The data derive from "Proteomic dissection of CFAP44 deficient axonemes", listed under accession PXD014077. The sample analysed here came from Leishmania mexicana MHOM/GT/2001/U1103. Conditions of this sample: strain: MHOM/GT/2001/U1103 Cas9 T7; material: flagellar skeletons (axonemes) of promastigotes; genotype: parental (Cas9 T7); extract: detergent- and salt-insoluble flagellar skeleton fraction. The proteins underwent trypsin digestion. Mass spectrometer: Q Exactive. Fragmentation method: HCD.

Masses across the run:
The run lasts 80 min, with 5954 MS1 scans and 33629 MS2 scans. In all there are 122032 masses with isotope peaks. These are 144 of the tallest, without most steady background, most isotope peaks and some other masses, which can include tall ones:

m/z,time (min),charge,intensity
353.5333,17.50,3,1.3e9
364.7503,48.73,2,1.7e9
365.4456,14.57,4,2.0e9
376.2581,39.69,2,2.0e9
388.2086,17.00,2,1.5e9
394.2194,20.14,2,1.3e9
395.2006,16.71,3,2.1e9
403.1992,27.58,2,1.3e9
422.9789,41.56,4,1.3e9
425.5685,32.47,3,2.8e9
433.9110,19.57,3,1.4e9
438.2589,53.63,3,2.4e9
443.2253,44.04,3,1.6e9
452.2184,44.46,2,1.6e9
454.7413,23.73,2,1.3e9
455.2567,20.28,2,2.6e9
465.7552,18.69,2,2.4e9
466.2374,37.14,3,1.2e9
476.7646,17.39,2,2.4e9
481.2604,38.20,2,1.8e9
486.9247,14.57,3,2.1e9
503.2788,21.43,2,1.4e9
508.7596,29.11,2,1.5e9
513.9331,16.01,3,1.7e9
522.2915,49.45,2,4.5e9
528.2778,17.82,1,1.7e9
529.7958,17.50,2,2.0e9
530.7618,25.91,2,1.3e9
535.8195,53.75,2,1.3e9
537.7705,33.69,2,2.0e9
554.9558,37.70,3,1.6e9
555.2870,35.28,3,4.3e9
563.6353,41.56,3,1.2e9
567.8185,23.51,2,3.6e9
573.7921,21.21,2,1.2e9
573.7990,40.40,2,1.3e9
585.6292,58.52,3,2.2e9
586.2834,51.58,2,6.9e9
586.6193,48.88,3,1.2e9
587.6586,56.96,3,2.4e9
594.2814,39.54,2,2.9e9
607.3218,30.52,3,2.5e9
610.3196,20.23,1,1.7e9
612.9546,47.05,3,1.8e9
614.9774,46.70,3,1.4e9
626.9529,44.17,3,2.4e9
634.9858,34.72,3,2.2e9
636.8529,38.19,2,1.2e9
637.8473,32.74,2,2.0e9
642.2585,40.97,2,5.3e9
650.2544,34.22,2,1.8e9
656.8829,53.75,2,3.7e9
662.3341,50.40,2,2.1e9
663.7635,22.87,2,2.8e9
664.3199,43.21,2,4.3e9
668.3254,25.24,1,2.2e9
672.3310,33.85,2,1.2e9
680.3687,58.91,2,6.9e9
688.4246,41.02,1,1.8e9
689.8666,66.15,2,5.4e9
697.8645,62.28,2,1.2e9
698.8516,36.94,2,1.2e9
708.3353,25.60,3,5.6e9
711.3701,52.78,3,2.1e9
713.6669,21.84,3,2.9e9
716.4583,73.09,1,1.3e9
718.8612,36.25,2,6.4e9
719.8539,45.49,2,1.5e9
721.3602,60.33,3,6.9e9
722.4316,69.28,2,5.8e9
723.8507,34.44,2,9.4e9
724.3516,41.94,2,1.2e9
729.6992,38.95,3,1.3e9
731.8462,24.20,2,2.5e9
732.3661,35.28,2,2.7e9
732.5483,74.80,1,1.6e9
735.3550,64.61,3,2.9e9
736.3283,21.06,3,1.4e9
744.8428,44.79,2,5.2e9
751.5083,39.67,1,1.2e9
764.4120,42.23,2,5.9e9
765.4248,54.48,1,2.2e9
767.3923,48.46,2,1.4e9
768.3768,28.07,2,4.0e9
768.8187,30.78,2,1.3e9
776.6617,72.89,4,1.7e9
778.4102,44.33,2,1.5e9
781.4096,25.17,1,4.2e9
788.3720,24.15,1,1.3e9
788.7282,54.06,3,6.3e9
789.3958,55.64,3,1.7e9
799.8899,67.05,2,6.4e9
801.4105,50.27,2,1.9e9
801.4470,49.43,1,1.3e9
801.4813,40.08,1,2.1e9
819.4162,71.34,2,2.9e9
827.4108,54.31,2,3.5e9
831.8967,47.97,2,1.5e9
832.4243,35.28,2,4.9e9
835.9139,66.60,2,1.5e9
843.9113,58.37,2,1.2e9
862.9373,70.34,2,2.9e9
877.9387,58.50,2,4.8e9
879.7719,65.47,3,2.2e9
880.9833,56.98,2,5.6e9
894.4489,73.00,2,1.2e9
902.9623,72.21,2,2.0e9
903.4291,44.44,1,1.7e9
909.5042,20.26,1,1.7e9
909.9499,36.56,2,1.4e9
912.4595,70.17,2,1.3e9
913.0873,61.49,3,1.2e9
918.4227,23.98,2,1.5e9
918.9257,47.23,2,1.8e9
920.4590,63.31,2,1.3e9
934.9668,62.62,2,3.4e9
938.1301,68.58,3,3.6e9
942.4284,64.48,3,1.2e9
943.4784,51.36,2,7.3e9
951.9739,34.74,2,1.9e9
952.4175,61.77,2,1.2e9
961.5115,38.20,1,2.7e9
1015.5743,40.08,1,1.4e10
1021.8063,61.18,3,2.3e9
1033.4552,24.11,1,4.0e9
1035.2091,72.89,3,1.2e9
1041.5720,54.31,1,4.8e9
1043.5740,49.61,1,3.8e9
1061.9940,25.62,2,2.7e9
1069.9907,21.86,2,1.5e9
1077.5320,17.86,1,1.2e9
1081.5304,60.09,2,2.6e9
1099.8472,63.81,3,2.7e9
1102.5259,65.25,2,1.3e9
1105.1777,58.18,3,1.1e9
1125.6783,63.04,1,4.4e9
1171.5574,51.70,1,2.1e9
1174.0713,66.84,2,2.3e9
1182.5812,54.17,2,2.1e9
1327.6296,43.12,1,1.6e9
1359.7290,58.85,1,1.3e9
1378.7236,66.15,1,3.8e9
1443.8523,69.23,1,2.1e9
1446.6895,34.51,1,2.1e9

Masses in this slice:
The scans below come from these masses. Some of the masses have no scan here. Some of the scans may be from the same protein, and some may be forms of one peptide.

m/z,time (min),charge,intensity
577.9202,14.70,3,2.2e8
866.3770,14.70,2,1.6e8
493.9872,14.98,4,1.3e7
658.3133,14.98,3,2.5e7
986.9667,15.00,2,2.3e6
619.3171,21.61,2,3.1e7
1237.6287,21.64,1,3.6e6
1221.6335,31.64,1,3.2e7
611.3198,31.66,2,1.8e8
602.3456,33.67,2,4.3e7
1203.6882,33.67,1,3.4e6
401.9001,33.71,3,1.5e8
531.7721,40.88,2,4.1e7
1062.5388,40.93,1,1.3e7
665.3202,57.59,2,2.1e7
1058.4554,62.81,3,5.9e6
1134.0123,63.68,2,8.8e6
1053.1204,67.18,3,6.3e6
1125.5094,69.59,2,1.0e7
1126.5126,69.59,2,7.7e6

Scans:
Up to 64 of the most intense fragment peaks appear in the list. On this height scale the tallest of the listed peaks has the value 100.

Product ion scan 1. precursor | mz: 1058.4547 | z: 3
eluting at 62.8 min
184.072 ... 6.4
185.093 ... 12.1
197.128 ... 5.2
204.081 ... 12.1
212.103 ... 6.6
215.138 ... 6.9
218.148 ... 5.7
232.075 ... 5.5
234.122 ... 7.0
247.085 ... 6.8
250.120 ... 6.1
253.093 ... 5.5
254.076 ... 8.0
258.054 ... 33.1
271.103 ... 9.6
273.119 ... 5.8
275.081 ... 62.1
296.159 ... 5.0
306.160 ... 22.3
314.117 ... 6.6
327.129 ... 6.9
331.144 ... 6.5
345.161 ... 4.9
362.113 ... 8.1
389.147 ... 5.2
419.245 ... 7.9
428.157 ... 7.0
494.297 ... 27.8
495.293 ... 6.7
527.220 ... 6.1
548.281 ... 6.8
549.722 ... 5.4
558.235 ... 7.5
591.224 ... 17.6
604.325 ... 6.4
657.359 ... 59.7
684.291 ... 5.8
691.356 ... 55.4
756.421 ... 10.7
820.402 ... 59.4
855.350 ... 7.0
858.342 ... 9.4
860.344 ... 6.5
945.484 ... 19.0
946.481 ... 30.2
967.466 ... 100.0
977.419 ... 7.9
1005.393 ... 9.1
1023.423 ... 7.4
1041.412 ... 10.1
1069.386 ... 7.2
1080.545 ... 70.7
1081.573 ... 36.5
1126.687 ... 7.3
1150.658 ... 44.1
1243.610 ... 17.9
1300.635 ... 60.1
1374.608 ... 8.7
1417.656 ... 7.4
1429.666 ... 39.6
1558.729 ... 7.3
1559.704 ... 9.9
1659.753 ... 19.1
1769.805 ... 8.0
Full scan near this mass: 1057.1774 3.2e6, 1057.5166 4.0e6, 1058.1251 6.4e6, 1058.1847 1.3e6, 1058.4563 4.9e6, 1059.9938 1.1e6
Fragment annotation:
306.160,y2 +MR
419.245,y3 +I
604.325,y5 +NA
691.356,y6 +S
820.402,y7 +E
967.466,y8 +F
1080.545,y9 +L
1243.610,y10 +Y
1300.635,y11 +G
1429.666,y12 +E
1558.729,y13 +E
1659.753,y14 +T
275.081,b2 +NC[Carbamidomethyl]
362.113,b3 +S
1069.386,b8
1769.805,y15-H2O
258.054,b2-NH3
247.085,a2
1041.412,a8
185.093,internal-SP
273.119,internal-SNA
Rank 1: NC[Carbamidomethyl]SPC[Carbamidomethyl]M[Oxidation]RFPSMQTEEGYLFESNAIMR as its M+2 isotope
Chance of being right: 0.75
Alternative assignments: NC[Carbamidomethyl]SPC[Carbamidomethyl]MRFPSM[Oxidation]QTEEGYLFESNAIMR as its M+2 isotope (prob. 0.20)
The doubt is over which residue is modified.
From: Elongation factor-1 gamma (LMXM_09_0970, E9AMU9)

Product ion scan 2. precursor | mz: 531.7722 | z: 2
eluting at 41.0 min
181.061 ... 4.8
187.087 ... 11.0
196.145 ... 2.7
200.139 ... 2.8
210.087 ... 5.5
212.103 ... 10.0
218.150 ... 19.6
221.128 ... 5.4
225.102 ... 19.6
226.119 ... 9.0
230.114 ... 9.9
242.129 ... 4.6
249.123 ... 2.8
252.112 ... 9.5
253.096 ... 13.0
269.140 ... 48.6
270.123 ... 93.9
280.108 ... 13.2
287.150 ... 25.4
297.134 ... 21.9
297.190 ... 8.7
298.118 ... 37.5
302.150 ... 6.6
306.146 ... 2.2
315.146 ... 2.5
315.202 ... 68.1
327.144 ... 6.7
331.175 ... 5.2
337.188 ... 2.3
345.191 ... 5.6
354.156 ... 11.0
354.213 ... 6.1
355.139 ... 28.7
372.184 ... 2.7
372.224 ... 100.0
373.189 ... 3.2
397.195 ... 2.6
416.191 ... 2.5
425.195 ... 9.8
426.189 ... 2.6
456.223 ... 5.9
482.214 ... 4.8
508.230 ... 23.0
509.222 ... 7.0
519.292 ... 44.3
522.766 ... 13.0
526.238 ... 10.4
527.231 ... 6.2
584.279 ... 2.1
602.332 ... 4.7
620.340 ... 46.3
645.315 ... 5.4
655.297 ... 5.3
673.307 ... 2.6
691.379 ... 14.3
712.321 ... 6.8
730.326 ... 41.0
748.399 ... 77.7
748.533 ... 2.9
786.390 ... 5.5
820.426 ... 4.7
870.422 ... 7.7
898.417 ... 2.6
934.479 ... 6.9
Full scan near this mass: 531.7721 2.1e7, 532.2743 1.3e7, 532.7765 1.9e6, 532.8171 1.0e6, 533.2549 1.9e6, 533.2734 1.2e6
Fragment annotation:
218.150,y2 +AK
315.202,y3 +P
372.224,y4 +G
519.292,y5 +F
620.340,y6 +T
691.379,y7 +A
748.399,y8 +G
934.479,y9 +W
315.146,b2 +QW
200.139,y2-H2O
297.190,y3-H2O
354.213,y4-H2O
602.332,y6-H2O
337.188,y7-H2O++
297.134,b2-H2O
298.118,b2-NH3
354.156,b3-H2O
355.139,b3-NH3
425.195,b4-H2O
526.238,b5-H2O
527.231,b5-NH3
673.307,b6-H2O
730.326,b7-H2O
898.417,b9-H2O
287.150,a2
522.766,parent-H2O++
212.103,internal-GAT-H2O
221.128,internal-TF-CO
226.119,internal-GPA
230.114,internal-GAT
249.123,internal-TF
302.150,internal-FGP
306.146,internal-TFG
373.189,internal-FGPA
416.191,internal-WGAT
Rank 1: QWGATFGPAK
Chance of being right: 0.99
From: Elongation factor-1 gamma (LMXM_09_0970, E9AMU9)

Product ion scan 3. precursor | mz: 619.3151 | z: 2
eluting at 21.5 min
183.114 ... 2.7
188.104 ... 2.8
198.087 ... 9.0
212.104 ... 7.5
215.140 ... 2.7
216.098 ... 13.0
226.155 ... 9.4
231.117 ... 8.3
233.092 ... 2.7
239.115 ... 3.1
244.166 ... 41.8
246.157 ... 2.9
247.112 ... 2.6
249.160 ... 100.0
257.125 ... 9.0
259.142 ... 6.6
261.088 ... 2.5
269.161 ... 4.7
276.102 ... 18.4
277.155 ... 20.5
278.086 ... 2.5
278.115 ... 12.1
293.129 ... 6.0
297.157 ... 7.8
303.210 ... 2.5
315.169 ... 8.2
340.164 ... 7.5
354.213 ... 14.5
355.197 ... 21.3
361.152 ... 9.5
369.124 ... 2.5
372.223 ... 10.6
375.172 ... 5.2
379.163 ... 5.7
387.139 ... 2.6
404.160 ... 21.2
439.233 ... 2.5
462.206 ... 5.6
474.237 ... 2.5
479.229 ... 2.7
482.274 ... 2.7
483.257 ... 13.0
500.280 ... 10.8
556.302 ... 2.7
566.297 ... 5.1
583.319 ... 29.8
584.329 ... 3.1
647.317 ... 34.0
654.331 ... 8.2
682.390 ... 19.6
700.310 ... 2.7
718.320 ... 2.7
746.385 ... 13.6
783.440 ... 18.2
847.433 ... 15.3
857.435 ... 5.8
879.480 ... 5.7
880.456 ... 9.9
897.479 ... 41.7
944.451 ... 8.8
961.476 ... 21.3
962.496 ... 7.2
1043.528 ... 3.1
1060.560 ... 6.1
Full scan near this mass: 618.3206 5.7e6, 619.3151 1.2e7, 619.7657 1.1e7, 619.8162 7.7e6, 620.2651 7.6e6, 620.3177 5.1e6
Fragment annotation:
244.166,y2 +PK
372.223,y3 +Q
500.280,y4 +Q
647.317,y5 +M[Oxidation]
746.385,y6 +V
847.433,y7 +T
961.476,y8 +N
277.155,b2 +LY
226.155,y2-H2O
354.213,y3-H2O
355.197,y3-NH3
482.274,y4-H2O
483.257,y4-NH3
583.319,y5-CH4SO
682.390,y6-CH4SO
897.479,y8-CH4SO
944.451,y8-NH3
259.142,b2-H2O
474.237,b4-H2O
249.160,a2
188.104,internal-NT-CO
198.087,internal-NT-H2O
216.098,internal-NT
247.112,internal-VM[Oxidation]
257.125,internal-QQ
276.102,internal-M[Oxidation]Q
278.115,internal-YN
297.157,internal-NTV-H2O
315.169,internal-NTV
361.152,internal-YNT-H2O
379.163,internal-YNT
404.160,internal-M[Oxidation]QQ
Rank 1: LYNTVM[Oxidation]QQPK
Chance of being right: 0.99
From: Elongation factor-1 gamma (LMXM_09_0970, E9AMU9)

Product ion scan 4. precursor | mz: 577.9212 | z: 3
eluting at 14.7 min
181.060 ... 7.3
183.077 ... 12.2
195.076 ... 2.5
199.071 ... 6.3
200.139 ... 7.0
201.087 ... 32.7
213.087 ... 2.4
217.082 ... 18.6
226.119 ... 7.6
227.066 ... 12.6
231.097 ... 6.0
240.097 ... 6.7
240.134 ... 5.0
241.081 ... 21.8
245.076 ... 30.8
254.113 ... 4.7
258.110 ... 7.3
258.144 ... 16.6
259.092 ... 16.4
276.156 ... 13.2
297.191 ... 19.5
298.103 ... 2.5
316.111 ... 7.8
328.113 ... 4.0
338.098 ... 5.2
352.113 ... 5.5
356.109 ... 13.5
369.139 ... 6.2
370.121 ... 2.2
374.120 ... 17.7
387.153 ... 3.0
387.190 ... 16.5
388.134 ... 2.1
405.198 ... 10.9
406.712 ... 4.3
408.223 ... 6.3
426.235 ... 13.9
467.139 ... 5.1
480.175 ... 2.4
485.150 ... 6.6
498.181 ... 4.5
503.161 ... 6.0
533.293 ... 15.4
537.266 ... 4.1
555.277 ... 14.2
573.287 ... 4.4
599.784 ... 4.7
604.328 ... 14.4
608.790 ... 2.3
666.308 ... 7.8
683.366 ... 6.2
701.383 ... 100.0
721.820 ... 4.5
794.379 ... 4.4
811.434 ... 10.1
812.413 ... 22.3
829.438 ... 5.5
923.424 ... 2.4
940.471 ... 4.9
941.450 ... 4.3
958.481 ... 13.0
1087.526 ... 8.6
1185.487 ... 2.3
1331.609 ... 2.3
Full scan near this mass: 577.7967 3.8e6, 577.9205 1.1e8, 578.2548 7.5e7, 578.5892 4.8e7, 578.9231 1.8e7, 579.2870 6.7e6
Fragment annotation:
276.156,y2 +EK
405.198,y3 +E
533.293,y4 +K
604.328,y5 +A
701.383,y6 +P
829.438,y7 +Q
958.481,y8 +E
1087.526,y9 +E
608.790,y10++ +E
1331.609,y11 +D
666.308,y11++
201.087,b2 +EA
258.144,y2-H2O
387.190,y3-H2O
683.366,y6-H2O
811.434,y7-H2O
812.413,y7-NH3
406.712,y7-NH3++
940.471,y8-H2O
941.450,y8-NH3
599.784,y10-H2O++
721.820,y12-H2O++
183.077,b2-H2O
254.113,b3-H2O
498.181,b5-H2O
200.139,internal-AK
217.082,internal-ED-CO
226.119,internal-QP
227.066,internal-ED-H2O
231.097,internal-EE-CO
240.097,internal-EQ-H2O
241.081,internal-EE-H2O
245.076,internal-ED
258.110,internal-EQ
259.092,internal-EE
297.191,internal-PAK
298.103,internal-AED-H2O
316.111,internal-AED
356.109,internal-EDE-H2O
369.139,internal-EEQ-H2O
374.120,internal-EDE
387.153,internal-EEQ
388.134,internal-EEE
426.235,internal-PAKE
503.161,internal-EDEE
555.277,internal-PAKEE
Rank 1: EAAEDEEEQPAKEEK
Chance of being right: 0.99
From: Elongation factor-1 gamma (LMXM_09_0970, E9AMU9)

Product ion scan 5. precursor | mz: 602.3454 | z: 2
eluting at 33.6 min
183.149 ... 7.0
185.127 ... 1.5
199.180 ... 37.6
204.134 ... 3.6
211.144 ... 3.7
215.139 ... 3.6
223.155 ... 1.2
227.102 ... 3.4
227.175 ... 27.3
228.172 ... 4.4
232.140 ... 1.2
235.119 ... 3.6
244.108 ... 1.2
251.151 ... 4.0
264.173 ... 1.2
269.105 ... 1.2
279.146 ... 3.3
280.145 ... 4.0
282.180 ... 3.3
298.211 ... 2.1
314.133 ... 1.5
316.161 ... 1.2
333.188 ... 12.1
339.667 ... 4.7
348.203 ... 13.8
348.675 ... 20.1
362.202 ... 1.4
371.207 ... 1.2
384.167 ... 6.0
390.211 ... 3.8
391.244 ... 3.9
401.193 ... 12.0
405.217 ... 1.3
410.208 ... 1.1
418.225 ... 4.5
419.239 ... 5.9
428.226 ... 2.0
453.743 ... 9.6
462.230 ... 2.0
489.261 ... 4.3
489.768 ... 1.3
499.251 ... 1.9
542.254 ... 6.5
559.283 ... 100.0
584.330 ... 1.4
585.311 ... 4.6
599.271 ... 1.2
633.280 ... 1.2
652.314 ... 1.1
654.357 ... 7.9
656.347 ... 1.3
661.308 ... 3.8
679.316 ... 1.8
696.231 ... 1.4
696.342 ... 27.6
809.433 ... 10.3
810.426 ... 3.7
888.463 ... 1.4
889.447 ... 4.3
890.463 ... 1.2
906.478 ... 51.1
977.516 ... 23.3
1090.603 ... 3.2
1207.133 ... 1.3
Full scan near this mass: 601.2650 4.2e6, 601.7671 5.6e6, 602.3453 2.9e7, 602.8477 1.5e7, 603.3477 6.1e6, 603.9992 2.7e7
Fragment annotation:
333.188,y3 +SAR
462.230,y4 +E
559.283,y5 +P
280.145,y5++
696.342,y6 +H
348.675,y6++
809.433,y7 +L
405.217,y7++
906.478,y8 +P
453.743,y8++
977.516,y9 +A
489.261,y9++
1090.603,y10 +L
227.175,b2 +LL
298.211,b3 +A
316.161,y3-NH3
542.254,y5-NH3
679.316,y6-NH3
339.667,y6-H2O++
888.463,y8-H2O
889.447,y8-NH3
199.180,a2
183.149,internal-PL-CO
185.127,internal-LA
211.144,internal-PL
223.155,internal-LH-CO
227.102,internal-PE
235.119,internal-HP
251.151,internal-LH
282.180,internal-LAP
314.133,internal-PES
348.203,internal-PLH
419.239,internal-APLH
Rank 1: LLAPLHPESAR
Chance of being right: 0.99
From: Elongation factor-1 gamma (LMXM_09_0970, E9AMU9)

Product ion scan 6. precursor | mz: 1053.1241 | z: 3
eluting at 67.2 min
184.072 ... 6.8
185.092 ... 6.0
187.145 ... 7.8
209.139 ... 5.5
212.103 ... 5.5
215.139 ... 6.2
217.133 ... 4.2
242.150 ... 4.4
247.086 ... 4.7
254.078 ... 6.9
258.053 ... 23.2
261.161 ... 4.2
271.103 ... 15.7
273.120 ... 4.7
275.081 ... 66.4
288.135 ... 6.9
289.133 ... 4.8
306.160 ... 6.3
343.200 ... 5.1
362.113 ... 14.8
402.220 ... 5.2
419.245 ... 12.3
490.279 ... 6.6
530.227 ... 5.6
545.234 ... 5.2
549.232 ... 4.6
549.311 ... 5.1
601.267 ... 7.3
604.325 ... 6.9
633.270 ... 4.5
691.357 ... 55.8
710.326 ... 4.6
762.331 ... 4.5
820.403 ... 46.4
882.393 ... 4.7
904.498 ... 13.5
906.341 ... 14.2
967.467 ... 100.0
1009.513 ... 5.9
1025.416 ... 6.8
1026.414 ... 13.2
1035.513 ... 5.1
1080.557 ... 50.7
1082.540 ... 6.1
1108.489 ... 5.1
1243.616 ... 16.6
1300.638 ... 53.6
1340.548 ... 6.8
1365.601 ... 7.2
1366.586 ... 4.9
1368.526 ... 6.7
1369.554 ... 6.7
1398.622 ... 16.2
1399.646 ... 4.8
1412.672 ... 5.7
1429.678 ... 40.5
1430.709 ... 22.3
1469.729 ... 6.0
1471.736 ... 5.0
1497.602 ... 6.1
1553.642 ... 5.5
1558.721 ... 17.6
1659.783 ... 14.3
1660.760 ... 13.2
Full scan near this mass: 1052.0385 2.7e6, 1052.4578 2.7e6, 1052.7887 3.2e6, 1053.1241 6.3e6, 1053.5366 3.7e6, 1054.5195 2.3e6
Fragment annotation:
306.160,y2 +MR
419.245,y3 +I
490.279,y4 +A
604.325,y5 +N
691.357,y6 +S
820.403,y7 +E
967.467,y8 +F
1080.557,y9 +L
1243.616,y10 +Y
1300.638,y11 +G
1429.678,y12 +E
1558.721,y13 +E
1659.783,y14 +T
275.081,b2 +NC[Carbamidomethyl]
362.113,b3 +S
906.341,b7
1368.526,b11
289.133,y2-NH3
402.220,y3-NH3
258.053,b2-NH3
247.086,a2
1340.548,a11
185.092,internal-SP
261.161,internal-LF
273.120,internal-SNA
545.234,internal-PC[Carbamidomethyl]MR
Rank 1: NC[Carbamidomethyl]SPC[Carbamidomethyl]MRFPSMQTEEGYLFESNAIMR as its M+2 isotope
Chance of being right: 0.95
From: Elongation factor-1 gamma (LMXM_09_0970, E9AMU9)

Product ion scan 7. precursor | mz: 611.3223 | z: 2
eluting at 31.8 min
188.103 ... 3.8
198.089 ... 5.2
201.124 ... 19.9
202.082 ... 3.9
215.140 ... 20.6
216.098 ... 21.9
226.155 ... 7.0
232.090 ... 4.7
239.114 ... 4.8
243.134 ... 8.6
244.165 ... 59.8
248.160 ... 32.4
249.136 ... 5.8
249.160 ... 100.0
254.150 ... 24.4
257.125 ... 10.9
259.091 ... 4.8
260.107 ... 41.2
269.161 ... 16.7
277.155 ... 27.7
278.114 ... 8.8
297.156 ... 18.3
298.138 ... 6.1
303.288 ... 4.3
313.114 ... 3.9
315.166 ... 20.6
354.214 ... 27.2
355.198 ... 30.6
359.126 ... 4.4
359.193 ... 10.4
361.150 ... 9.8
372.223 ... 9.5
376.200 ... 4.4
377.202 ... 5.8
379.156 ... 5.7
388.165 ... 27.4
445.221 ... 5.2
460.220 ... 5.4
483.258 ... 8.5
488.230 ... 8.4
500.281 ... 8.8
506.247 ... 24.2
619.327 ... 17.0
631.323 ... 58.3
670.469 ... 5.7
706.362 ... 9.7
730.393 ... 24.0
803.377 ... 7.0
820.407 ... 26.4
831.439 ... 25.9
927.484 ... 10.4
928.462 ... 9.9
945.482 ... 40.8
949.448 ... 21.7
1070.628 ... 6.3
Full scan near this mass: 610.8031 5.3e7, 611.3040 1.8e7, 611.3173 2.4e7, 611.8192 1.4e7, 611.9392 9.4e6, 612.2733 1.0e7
Compared with scan 3, the neutral mass is about 15.99 Da lighter. Shared peaks include scan 3's b2, y2, y3 and y4. Shifted by that mass: that scan's y5 to 631.323, y6 to 730.393, y7 to 831.439, y8 to 945.482.
Fragment annotation:
244.165,y2 +PK
372.223,y3 +Q
500.281,y4 +Q
631.323,y5 +M
730.393,y6 +V
831.439,y7 +T
945.482,y8 +N
277.155,b2 +LY
226.155,y2-H2O
354.214,y3-H2O
355.198,y3-NH3
483.258,y4-NH3
928.462,y8-NH3
249.160,a2
188.103,internal-NT-CO
198.089,internal-NT-H2O
201.124,internal-TV
216.098,internal-NT
257.125,internal-QQ
260.107,internal-MQ
278.114,internal-YN
297.156,internal-NTV-H2O
315.166,internal-NTV
388.165,internal-MQQ
460.220,internal-TVMQ
Rank 1: LYNTVMQQPK
Chance of being right: 0.99
From: Elongation factor-1 gamma (LMXM_09_0970, E9AMU9)

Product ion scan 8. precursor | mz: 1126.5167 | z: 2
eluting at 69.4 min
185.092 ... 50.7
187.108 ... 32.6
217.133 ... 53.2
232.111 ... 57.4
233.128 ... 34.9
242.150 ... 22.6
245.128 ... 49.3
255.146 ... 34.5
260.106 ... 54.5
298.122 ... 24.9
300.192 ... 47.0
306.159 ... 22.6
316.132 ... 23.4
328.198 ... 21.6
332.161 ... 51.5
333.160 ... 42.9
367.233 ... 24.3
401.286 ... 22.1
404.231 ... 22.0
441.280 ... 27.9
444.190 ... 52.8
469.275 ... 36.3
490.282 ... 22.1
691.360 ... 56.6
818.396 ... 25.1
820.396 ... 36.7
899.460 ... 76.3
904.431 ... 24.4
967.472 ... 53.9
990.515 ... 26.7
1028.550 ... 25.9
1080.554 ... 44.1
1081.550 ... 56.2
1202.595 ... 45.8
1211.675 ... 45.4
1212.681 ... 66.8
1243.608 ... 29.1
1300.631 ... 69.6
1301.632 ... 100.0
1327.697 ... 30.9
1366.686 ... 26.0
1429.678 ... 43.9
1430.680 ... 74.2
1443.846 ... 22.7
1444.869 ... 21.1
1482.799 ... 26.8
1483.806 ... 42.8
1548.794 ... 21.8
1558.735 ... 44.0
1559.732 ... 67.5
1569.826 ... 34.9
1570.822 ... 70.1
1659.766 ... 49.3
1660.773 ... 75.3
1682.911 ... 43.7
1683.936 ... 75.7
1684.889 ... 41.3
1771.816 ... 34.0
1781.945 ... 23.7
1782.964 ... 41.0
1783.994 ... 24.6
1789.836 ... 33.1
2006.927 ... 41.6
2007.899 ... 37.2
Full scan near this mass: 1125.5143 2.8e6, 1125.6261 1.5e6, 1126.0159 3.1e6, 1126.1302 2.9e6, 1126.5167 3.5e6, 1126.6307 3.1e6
Fragment annotation:
306.159,y2 +MR
490.282,y4 +AI
691.360,y6 +SN
820.396,y7 +E
967.472,y8 +F
1080.554,y9 +L
1243.608,y10 +Y
1300.631,y11 +G
1429.678,y12 +E
1558.735,y13 +E
1659.766,y14 +T
245.128,b2 +FP
332.161,b3 +S
217.133,a2
298.122,internal-PSM-H2O
316.132,internal-PSM
444.190,internal-PSMQ
1081.550,y9 isotope
1301.632,y11 isotope
1430.680,y12 isotope
1559.732,y13 isotope
1660.773,y14 isotope
Rank 1: FPSMQTEEGYLFESNAIMR as its M+2 isotope
Chance of being right: 0.98
From: Elongation factor-1 gamma (LMXM_09_0970, E9AMU9)

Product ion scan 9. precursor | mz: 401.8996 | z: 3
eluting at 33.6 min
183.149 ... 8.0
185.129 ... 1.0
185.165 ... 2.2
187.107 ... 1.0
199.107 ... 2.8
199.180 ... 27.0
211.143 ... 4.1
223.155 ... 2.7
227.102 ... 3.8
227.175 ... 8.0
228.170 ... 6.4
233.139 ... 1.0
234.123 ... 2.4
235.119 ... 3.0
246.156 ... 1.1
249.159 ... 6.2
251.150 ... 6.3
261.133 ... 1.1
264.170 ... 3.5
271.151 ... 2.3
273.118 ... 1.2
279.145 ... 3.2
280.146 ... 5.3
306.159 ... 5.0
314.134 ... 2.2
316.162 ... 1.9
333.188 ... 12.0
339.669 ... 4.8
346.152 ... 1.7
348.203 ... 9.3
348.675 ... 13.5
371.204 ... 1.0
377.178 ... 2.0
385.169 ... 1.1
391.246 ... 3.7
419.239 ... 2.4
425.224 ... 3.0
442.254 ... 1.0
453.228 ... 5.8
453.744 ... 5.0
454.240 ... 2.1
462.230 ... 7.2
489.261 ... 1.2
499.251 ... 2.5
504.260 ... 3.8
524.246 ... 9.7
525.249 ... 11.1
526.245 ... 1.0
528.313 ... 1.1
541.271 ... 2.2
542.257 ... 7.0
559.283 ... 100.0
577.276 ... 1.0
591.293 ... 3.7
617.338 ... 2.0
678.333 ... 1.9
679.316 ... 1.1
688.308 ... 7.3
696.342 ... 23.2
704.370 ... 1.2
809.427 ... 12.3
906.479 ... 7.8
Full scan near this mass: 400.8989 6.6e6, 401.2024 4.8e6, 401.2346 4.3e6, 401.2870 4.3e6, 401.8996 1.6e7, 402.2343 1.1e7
Same neutral mass as scan 5, at another charge and at about the same time. The peaks in common include scan 5's y5, y5++, y6, y6++, y7, y8, y8++ and y9++.
Fragment annotation:
246.156,y2 +AR
333.188,y3 +S
462.230,y4 +E
559.283,y5 +P
280.146,y5++
696.342,y6 +H
348.675,y6++
809.427,y7 +L
906.479,y8 +P
453.744,y8++
489.261,y9++ +A
227.175,b2 +LL
316.162,y3-NH3
541.271,y5-H2O
542.257,y5-NH3
678.333,y6-H2O
679.316,y6-NH3
339.669,y6-H2O++
199.180,a2
183.149,internal-PL-CO
185.129,internal-LA
199.107,internal-PE-CO
211.143,internal-PL
223.155,internal-LH-CO
227.102,internal-PE
235.119,internal-HP
251.150,internal-LH
314.134,internal-PES
348.203,internal-PLH
385.169,internal-PESA
419.239,internal-APLH
Rank 1: LLAPLHPESAR
Chance of being right: 0.99
From: Elongation factor-1 gamma (LMXM_09_0970, E9AMU9)

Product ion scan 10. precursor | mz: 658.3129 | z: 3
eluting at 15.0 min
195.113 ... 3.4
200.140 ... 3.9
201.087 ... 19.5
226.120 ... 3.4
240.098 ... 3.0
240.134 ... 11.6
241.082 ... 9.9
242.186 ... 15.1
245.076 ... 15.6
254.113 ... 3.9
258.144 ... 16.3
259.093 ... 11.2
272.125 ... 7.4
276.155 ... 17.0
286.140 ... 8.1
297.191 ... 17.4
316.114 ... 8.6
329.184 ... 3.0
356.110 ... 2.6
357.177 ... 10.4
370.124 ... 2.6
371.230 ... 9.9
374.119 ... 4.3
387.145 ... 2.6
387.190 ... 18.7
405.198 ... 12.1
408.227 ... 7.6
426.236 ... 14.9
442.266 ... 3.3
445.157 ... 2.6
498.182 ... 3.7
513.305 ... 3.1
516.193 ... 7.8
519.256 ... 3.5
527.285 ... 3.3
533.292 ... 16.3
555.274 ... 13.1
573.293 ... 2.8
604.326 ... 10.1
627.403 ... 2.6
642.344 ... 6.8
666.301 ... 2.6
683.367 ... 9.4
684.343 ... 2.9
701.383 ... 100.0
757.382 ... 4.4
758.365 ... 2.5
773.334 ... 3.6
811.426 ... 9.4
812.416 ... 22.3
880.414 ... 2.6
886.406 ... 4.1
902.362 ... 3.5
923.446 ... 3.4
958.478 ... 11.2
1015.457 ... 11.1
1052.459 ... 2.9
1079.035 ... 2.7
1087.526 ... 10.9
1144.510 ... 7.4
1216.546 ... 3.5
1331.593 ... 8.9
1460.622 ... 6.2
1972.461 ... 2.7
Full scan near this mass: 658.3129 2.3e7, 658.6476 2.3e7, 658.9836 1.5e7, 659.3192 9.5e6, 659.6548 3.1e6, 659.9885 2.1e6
Relative to scan 4, this peptide measures about 241.18 Da heavier. The peaks in common include that scan's y3, y4, y5, y6, y8, y9, y11 and y11++. Shifted by that mass: that scan's b2 to 442.266 (b4 here).
Fragment annotation:
276.155,y2 +EK
405.198,y3 +E
533.292,y4 +K
604.326,y5 +A
701.383,y6 +P
958.478,y8 +EQ
1087.526,y9 +E
1331.593,y11 +DE
666.301,y11++
1460.622,y12 +E
242.186,b2 +LK
371.230,b3 +E
442.266,b4 +A
513.305,b5 +A
642.344,b6 +E
757.382,b7 +D
886.406,b8 +E
1015.457,b9 +E
1144.510,b10 +E
258.144,y2-H2O
387.190,y3-H2O
683.367,y6-H2O
811.426,y7-H2O
812.416,y7-NH3
200.140,internal-AK
201.087,internal-EA
226.120,internal-QP
241.082,internal-EE-H2O
245.076,internal-ED
254.113,internal-EAA-H2O
259.093,internal-EE
272.125,internal-EAA
297.191,internal-PAK
316.114,internal-AED
329.184,internal-KEA
356.110,internal-EDE-H2O
374.119,internal-EDE
426.236,internal-PAKE
445.157,internal-AEDE
516.193,internal-EEEQ
555.274,internal-PAKEE
Rank 1: LKEAAEDEEEQPAKEEK
Chance of being right: 0.90
From: Elongation factor-1 gamma (LMXM_09_0970, E9AMU9)

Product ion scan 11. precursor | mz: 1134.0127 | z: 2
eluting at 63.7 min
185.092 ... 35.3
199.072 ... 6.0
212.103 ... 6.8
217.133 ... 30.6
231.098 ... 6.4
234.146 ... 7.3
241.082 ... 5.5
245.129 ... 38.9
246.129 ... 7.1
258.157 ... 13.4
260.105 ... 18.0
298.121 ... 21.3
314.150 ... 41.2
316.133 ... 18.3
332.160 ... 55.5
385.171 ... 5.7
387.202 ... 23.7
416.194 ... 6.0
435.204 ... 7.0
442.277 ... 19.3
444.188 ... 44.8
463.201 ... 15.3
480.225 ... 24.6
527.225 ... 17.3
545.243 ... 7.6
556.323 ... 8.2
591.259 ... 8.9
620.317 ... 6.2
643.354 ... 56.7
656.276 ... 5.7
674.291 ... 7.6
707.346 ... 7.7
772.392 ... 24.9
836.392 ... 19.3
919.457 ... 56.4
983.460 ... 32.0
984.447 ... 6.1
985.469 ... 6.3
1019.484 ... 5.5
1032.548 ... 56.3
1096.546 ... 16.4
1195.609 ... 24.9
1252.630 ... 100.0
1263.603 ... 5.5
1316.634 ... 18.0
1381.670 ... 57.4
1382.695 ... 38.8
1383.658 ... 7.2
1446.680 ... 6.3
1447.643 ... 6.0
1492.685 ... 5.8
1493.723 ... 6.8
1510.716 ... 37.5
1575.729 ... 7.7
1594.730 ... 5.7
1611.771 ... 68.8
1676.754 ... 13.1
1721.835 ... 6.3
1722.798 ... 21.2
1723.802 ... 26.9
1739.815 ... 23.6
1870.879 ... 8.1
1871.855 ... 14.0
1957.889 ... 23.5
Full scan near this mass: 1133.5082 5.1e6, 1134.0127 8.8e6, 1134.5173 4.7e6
Fragment annotation:
620.317,y5
707.346,y6 +S
836.392,y7 +E
983.460,y8 +F
1096.546,y9 +L
1316.634,y11 +GY
245.129,b2 +FP
332.160,b3 +S
463.201,b4 +M
591.259,b5 +Q
258.157,y2-CH4SO
442.277,y4-CH4SO
556.323,y5-CH4SO
643.354,y6-CH4SO
772.392,y7-CH4SO
919.457,y8-CH4SO
1032.548,y9-CH4SO
1195.609,y10-CH4SO
1252.630,y11-CH4SO
1381.670,y12-CH4SO
1510.716,y13-CH4SO
1611.771,y14-CH4SO
1739.815,y15-CH4SO
1957.889,y17-CH4SO
314.150,b3-H2O
674.291,b6-H2O
217.133,a2
435.204,a4
298.121,internal-PSM-H2O
316.133,internal-PSM
444.188,internal-PSMQ
Rank 1: FPSMQTEEGYLFESNAIM[Oxidation]R as its M+1 isotope
Chance of being right: 0.99
From: Elongation factor-1 gamma (LMXM_09_0970, E9AMU9)

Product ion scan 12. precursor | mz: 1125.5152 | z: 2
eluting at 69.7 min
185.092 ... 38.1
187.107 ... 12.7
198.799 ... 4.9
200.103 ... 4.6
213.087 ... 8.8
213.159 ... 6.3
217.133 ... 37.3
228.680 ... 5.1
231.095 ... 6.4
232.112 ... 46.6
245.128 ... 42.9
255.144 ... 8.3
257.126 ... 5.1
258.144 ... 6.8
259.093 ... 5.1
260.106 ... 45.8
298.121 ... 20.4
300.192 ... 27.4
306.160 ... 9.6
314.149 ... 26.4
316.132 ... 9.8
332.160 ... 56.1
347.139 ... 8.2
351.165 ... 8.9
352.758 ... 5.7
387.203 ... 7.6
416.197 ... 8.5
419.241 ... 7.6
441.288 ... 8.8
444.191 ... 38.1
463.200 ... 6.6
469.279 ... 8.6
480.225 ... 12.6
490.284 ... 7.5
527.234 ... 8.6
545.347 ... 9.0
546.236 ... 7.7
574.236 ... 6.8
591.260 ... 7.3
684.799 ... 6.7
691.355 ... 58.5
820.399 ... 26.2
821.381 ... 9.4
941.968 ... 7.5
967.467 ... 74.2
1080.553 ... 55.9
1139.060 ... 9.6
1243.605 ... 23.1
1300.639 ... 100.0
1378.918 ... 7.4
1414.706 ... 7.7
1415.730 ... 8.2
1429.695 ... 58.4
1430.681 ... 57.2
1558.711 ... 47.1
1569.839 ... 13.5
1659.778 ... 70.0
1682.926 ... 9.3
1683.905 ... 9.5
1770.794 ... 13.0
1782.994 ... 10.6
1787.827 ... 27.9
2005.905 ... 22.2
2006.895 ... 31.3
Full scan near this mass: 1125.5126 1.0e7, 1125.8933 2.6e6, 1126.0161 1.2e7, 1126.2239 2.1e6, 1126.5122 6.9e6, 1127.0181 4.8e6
Fragment annotation:
306.160,y2 +MR
419.241,y3 +I
490.284,y4 +A
691.355,y6 +SN
820.399,y7 +E
967.467,y8 +F
1080.553,y9 +L
1243.605,y10 +Y
1300.639,y11 +G
1429.695,y12 +E
1558.711,y13 +E
1659.778,y14 +T
1787.827,y15 +Q
2005.905,y17 +SM
245.128,b2 +FP
332.160,b3 +S
463.200,b4 +M
591.260,b5 +Q
821.381,y14-H2O++
1770.794,y15-NH3
314.149,b3-H2O
574.236,b5-NH3
217.133,a2
185.092,internal-PS
213.087,internal-TE-H2O
231.095,internal-TE
232.112,internal-MQ-CO
259.093,internal-EE
260.106,internal-MQ
298.121,internal-PSM-H2O
316.132,internal-PSM
347.139,internal-SMQ
444.191,internal-PSMQ
2006.895,y17 isotope
Rank 1: FPSMQTEEGYLFESNAIMR
Chance of being right: 0.99
From: Elongation factor-1 gamma (LMXM_09_0970, E9AMU9)

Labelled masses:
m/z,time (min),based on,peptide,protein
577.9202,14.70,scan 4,EAAEDEEEQPAKEEK,Elongation factor-1 gamma (E9AMU9)
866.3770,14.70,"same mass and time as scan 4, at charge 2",EAAEDEEEQPAKEEK,Elongation factor-1 gamma (E9AMU9)
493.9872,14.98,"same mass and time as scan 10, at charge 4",LKEAAEDEEEQPAKEEK,Elongation factor-1 gamma (E9AMU9)
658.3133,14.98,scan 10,LKEAAEDEEEQPAKEEK,Elongation factor-1 gamma (E9AMU9)
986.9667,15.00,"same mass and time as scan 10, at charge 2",LKEAAEDEEEQPAKEEK,Elongation factor-1 gamma (E9AMU9)
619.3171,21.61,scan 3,LYNTVM[Oxidation]QQPK,Elongation factor-1 gamma (E9AMU9)
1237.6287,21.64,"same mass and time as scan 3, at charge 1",LYNTVM[Oxidation]QQPK,Elongation factor-1 gamma (E9AMU9)
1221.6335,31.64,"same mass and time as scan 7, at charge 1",LYNTVMQQPK,Elongation factor-1 gamma (E9AMU9)
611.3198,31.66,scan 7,LYNTVMQQPK,Elongation factor-1 gamma (E9AMU9)
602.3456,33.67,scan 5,LLAPLHPESAR,Elongation factor-1 gamma (E9AMU9)
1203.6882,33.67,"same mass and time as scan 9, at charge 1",LLAPLHPESAR,Elongation factor-1 gamma (E9AMU9)
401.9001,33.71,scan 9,LLAPLHPESAR,Elongation factor-1 gamma (E9AMU9)
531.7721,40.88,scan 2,QWGATFGPAK,Elongation factor-1 gamma (E9AMU9)
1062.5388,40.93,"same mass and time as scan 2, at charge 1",QWGATFGPAK,Elongation factor-1 gamma (E9AMU9)
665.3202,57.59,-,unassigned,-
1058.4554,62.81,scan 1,NC[Carbamidomethyl]SPC[Carbamidomethyl]M[Oxidation]RFPSMQTEEGYLFESNAIMR as its M+2 isotope (site uncertain),Elongation factor-1 gamma (E9AMU9)
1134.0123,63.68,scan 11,FPSMQTEEGYLFESNAIM[Oxidation]R as its M+1 isotope,Elongation factor-1 gamma (E9AMU9)
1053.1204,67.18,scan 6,NC[Carbamidomethyl]SPC[Carbamidomethyl]MRFPSMQTEEGYLFESNAIMR as its M+2 isotope,Elongation factor-1 gamma (E9AMU9)
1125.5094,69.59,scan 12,FPSMQTEEGYLFESNAIMR,Elongation factor-1 gamma (E9AMU9)
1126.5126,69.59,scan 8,FPSMQTEEGYLFESNAIMR as its M+2 isotope,Elongation factor-1 gamma (E9AMU9)

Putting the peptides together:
- Scans 1, 2, 3, 4, 5, 6, 7, 8, 9, 10, 11 and 12: 7 peptides of Elongation factor-1 gamma (LMXM_09_0970, E9AMU9). These scans cover residues 5-15, 49-74, 190-199, 206-215 and 231-247 of its 404 residues.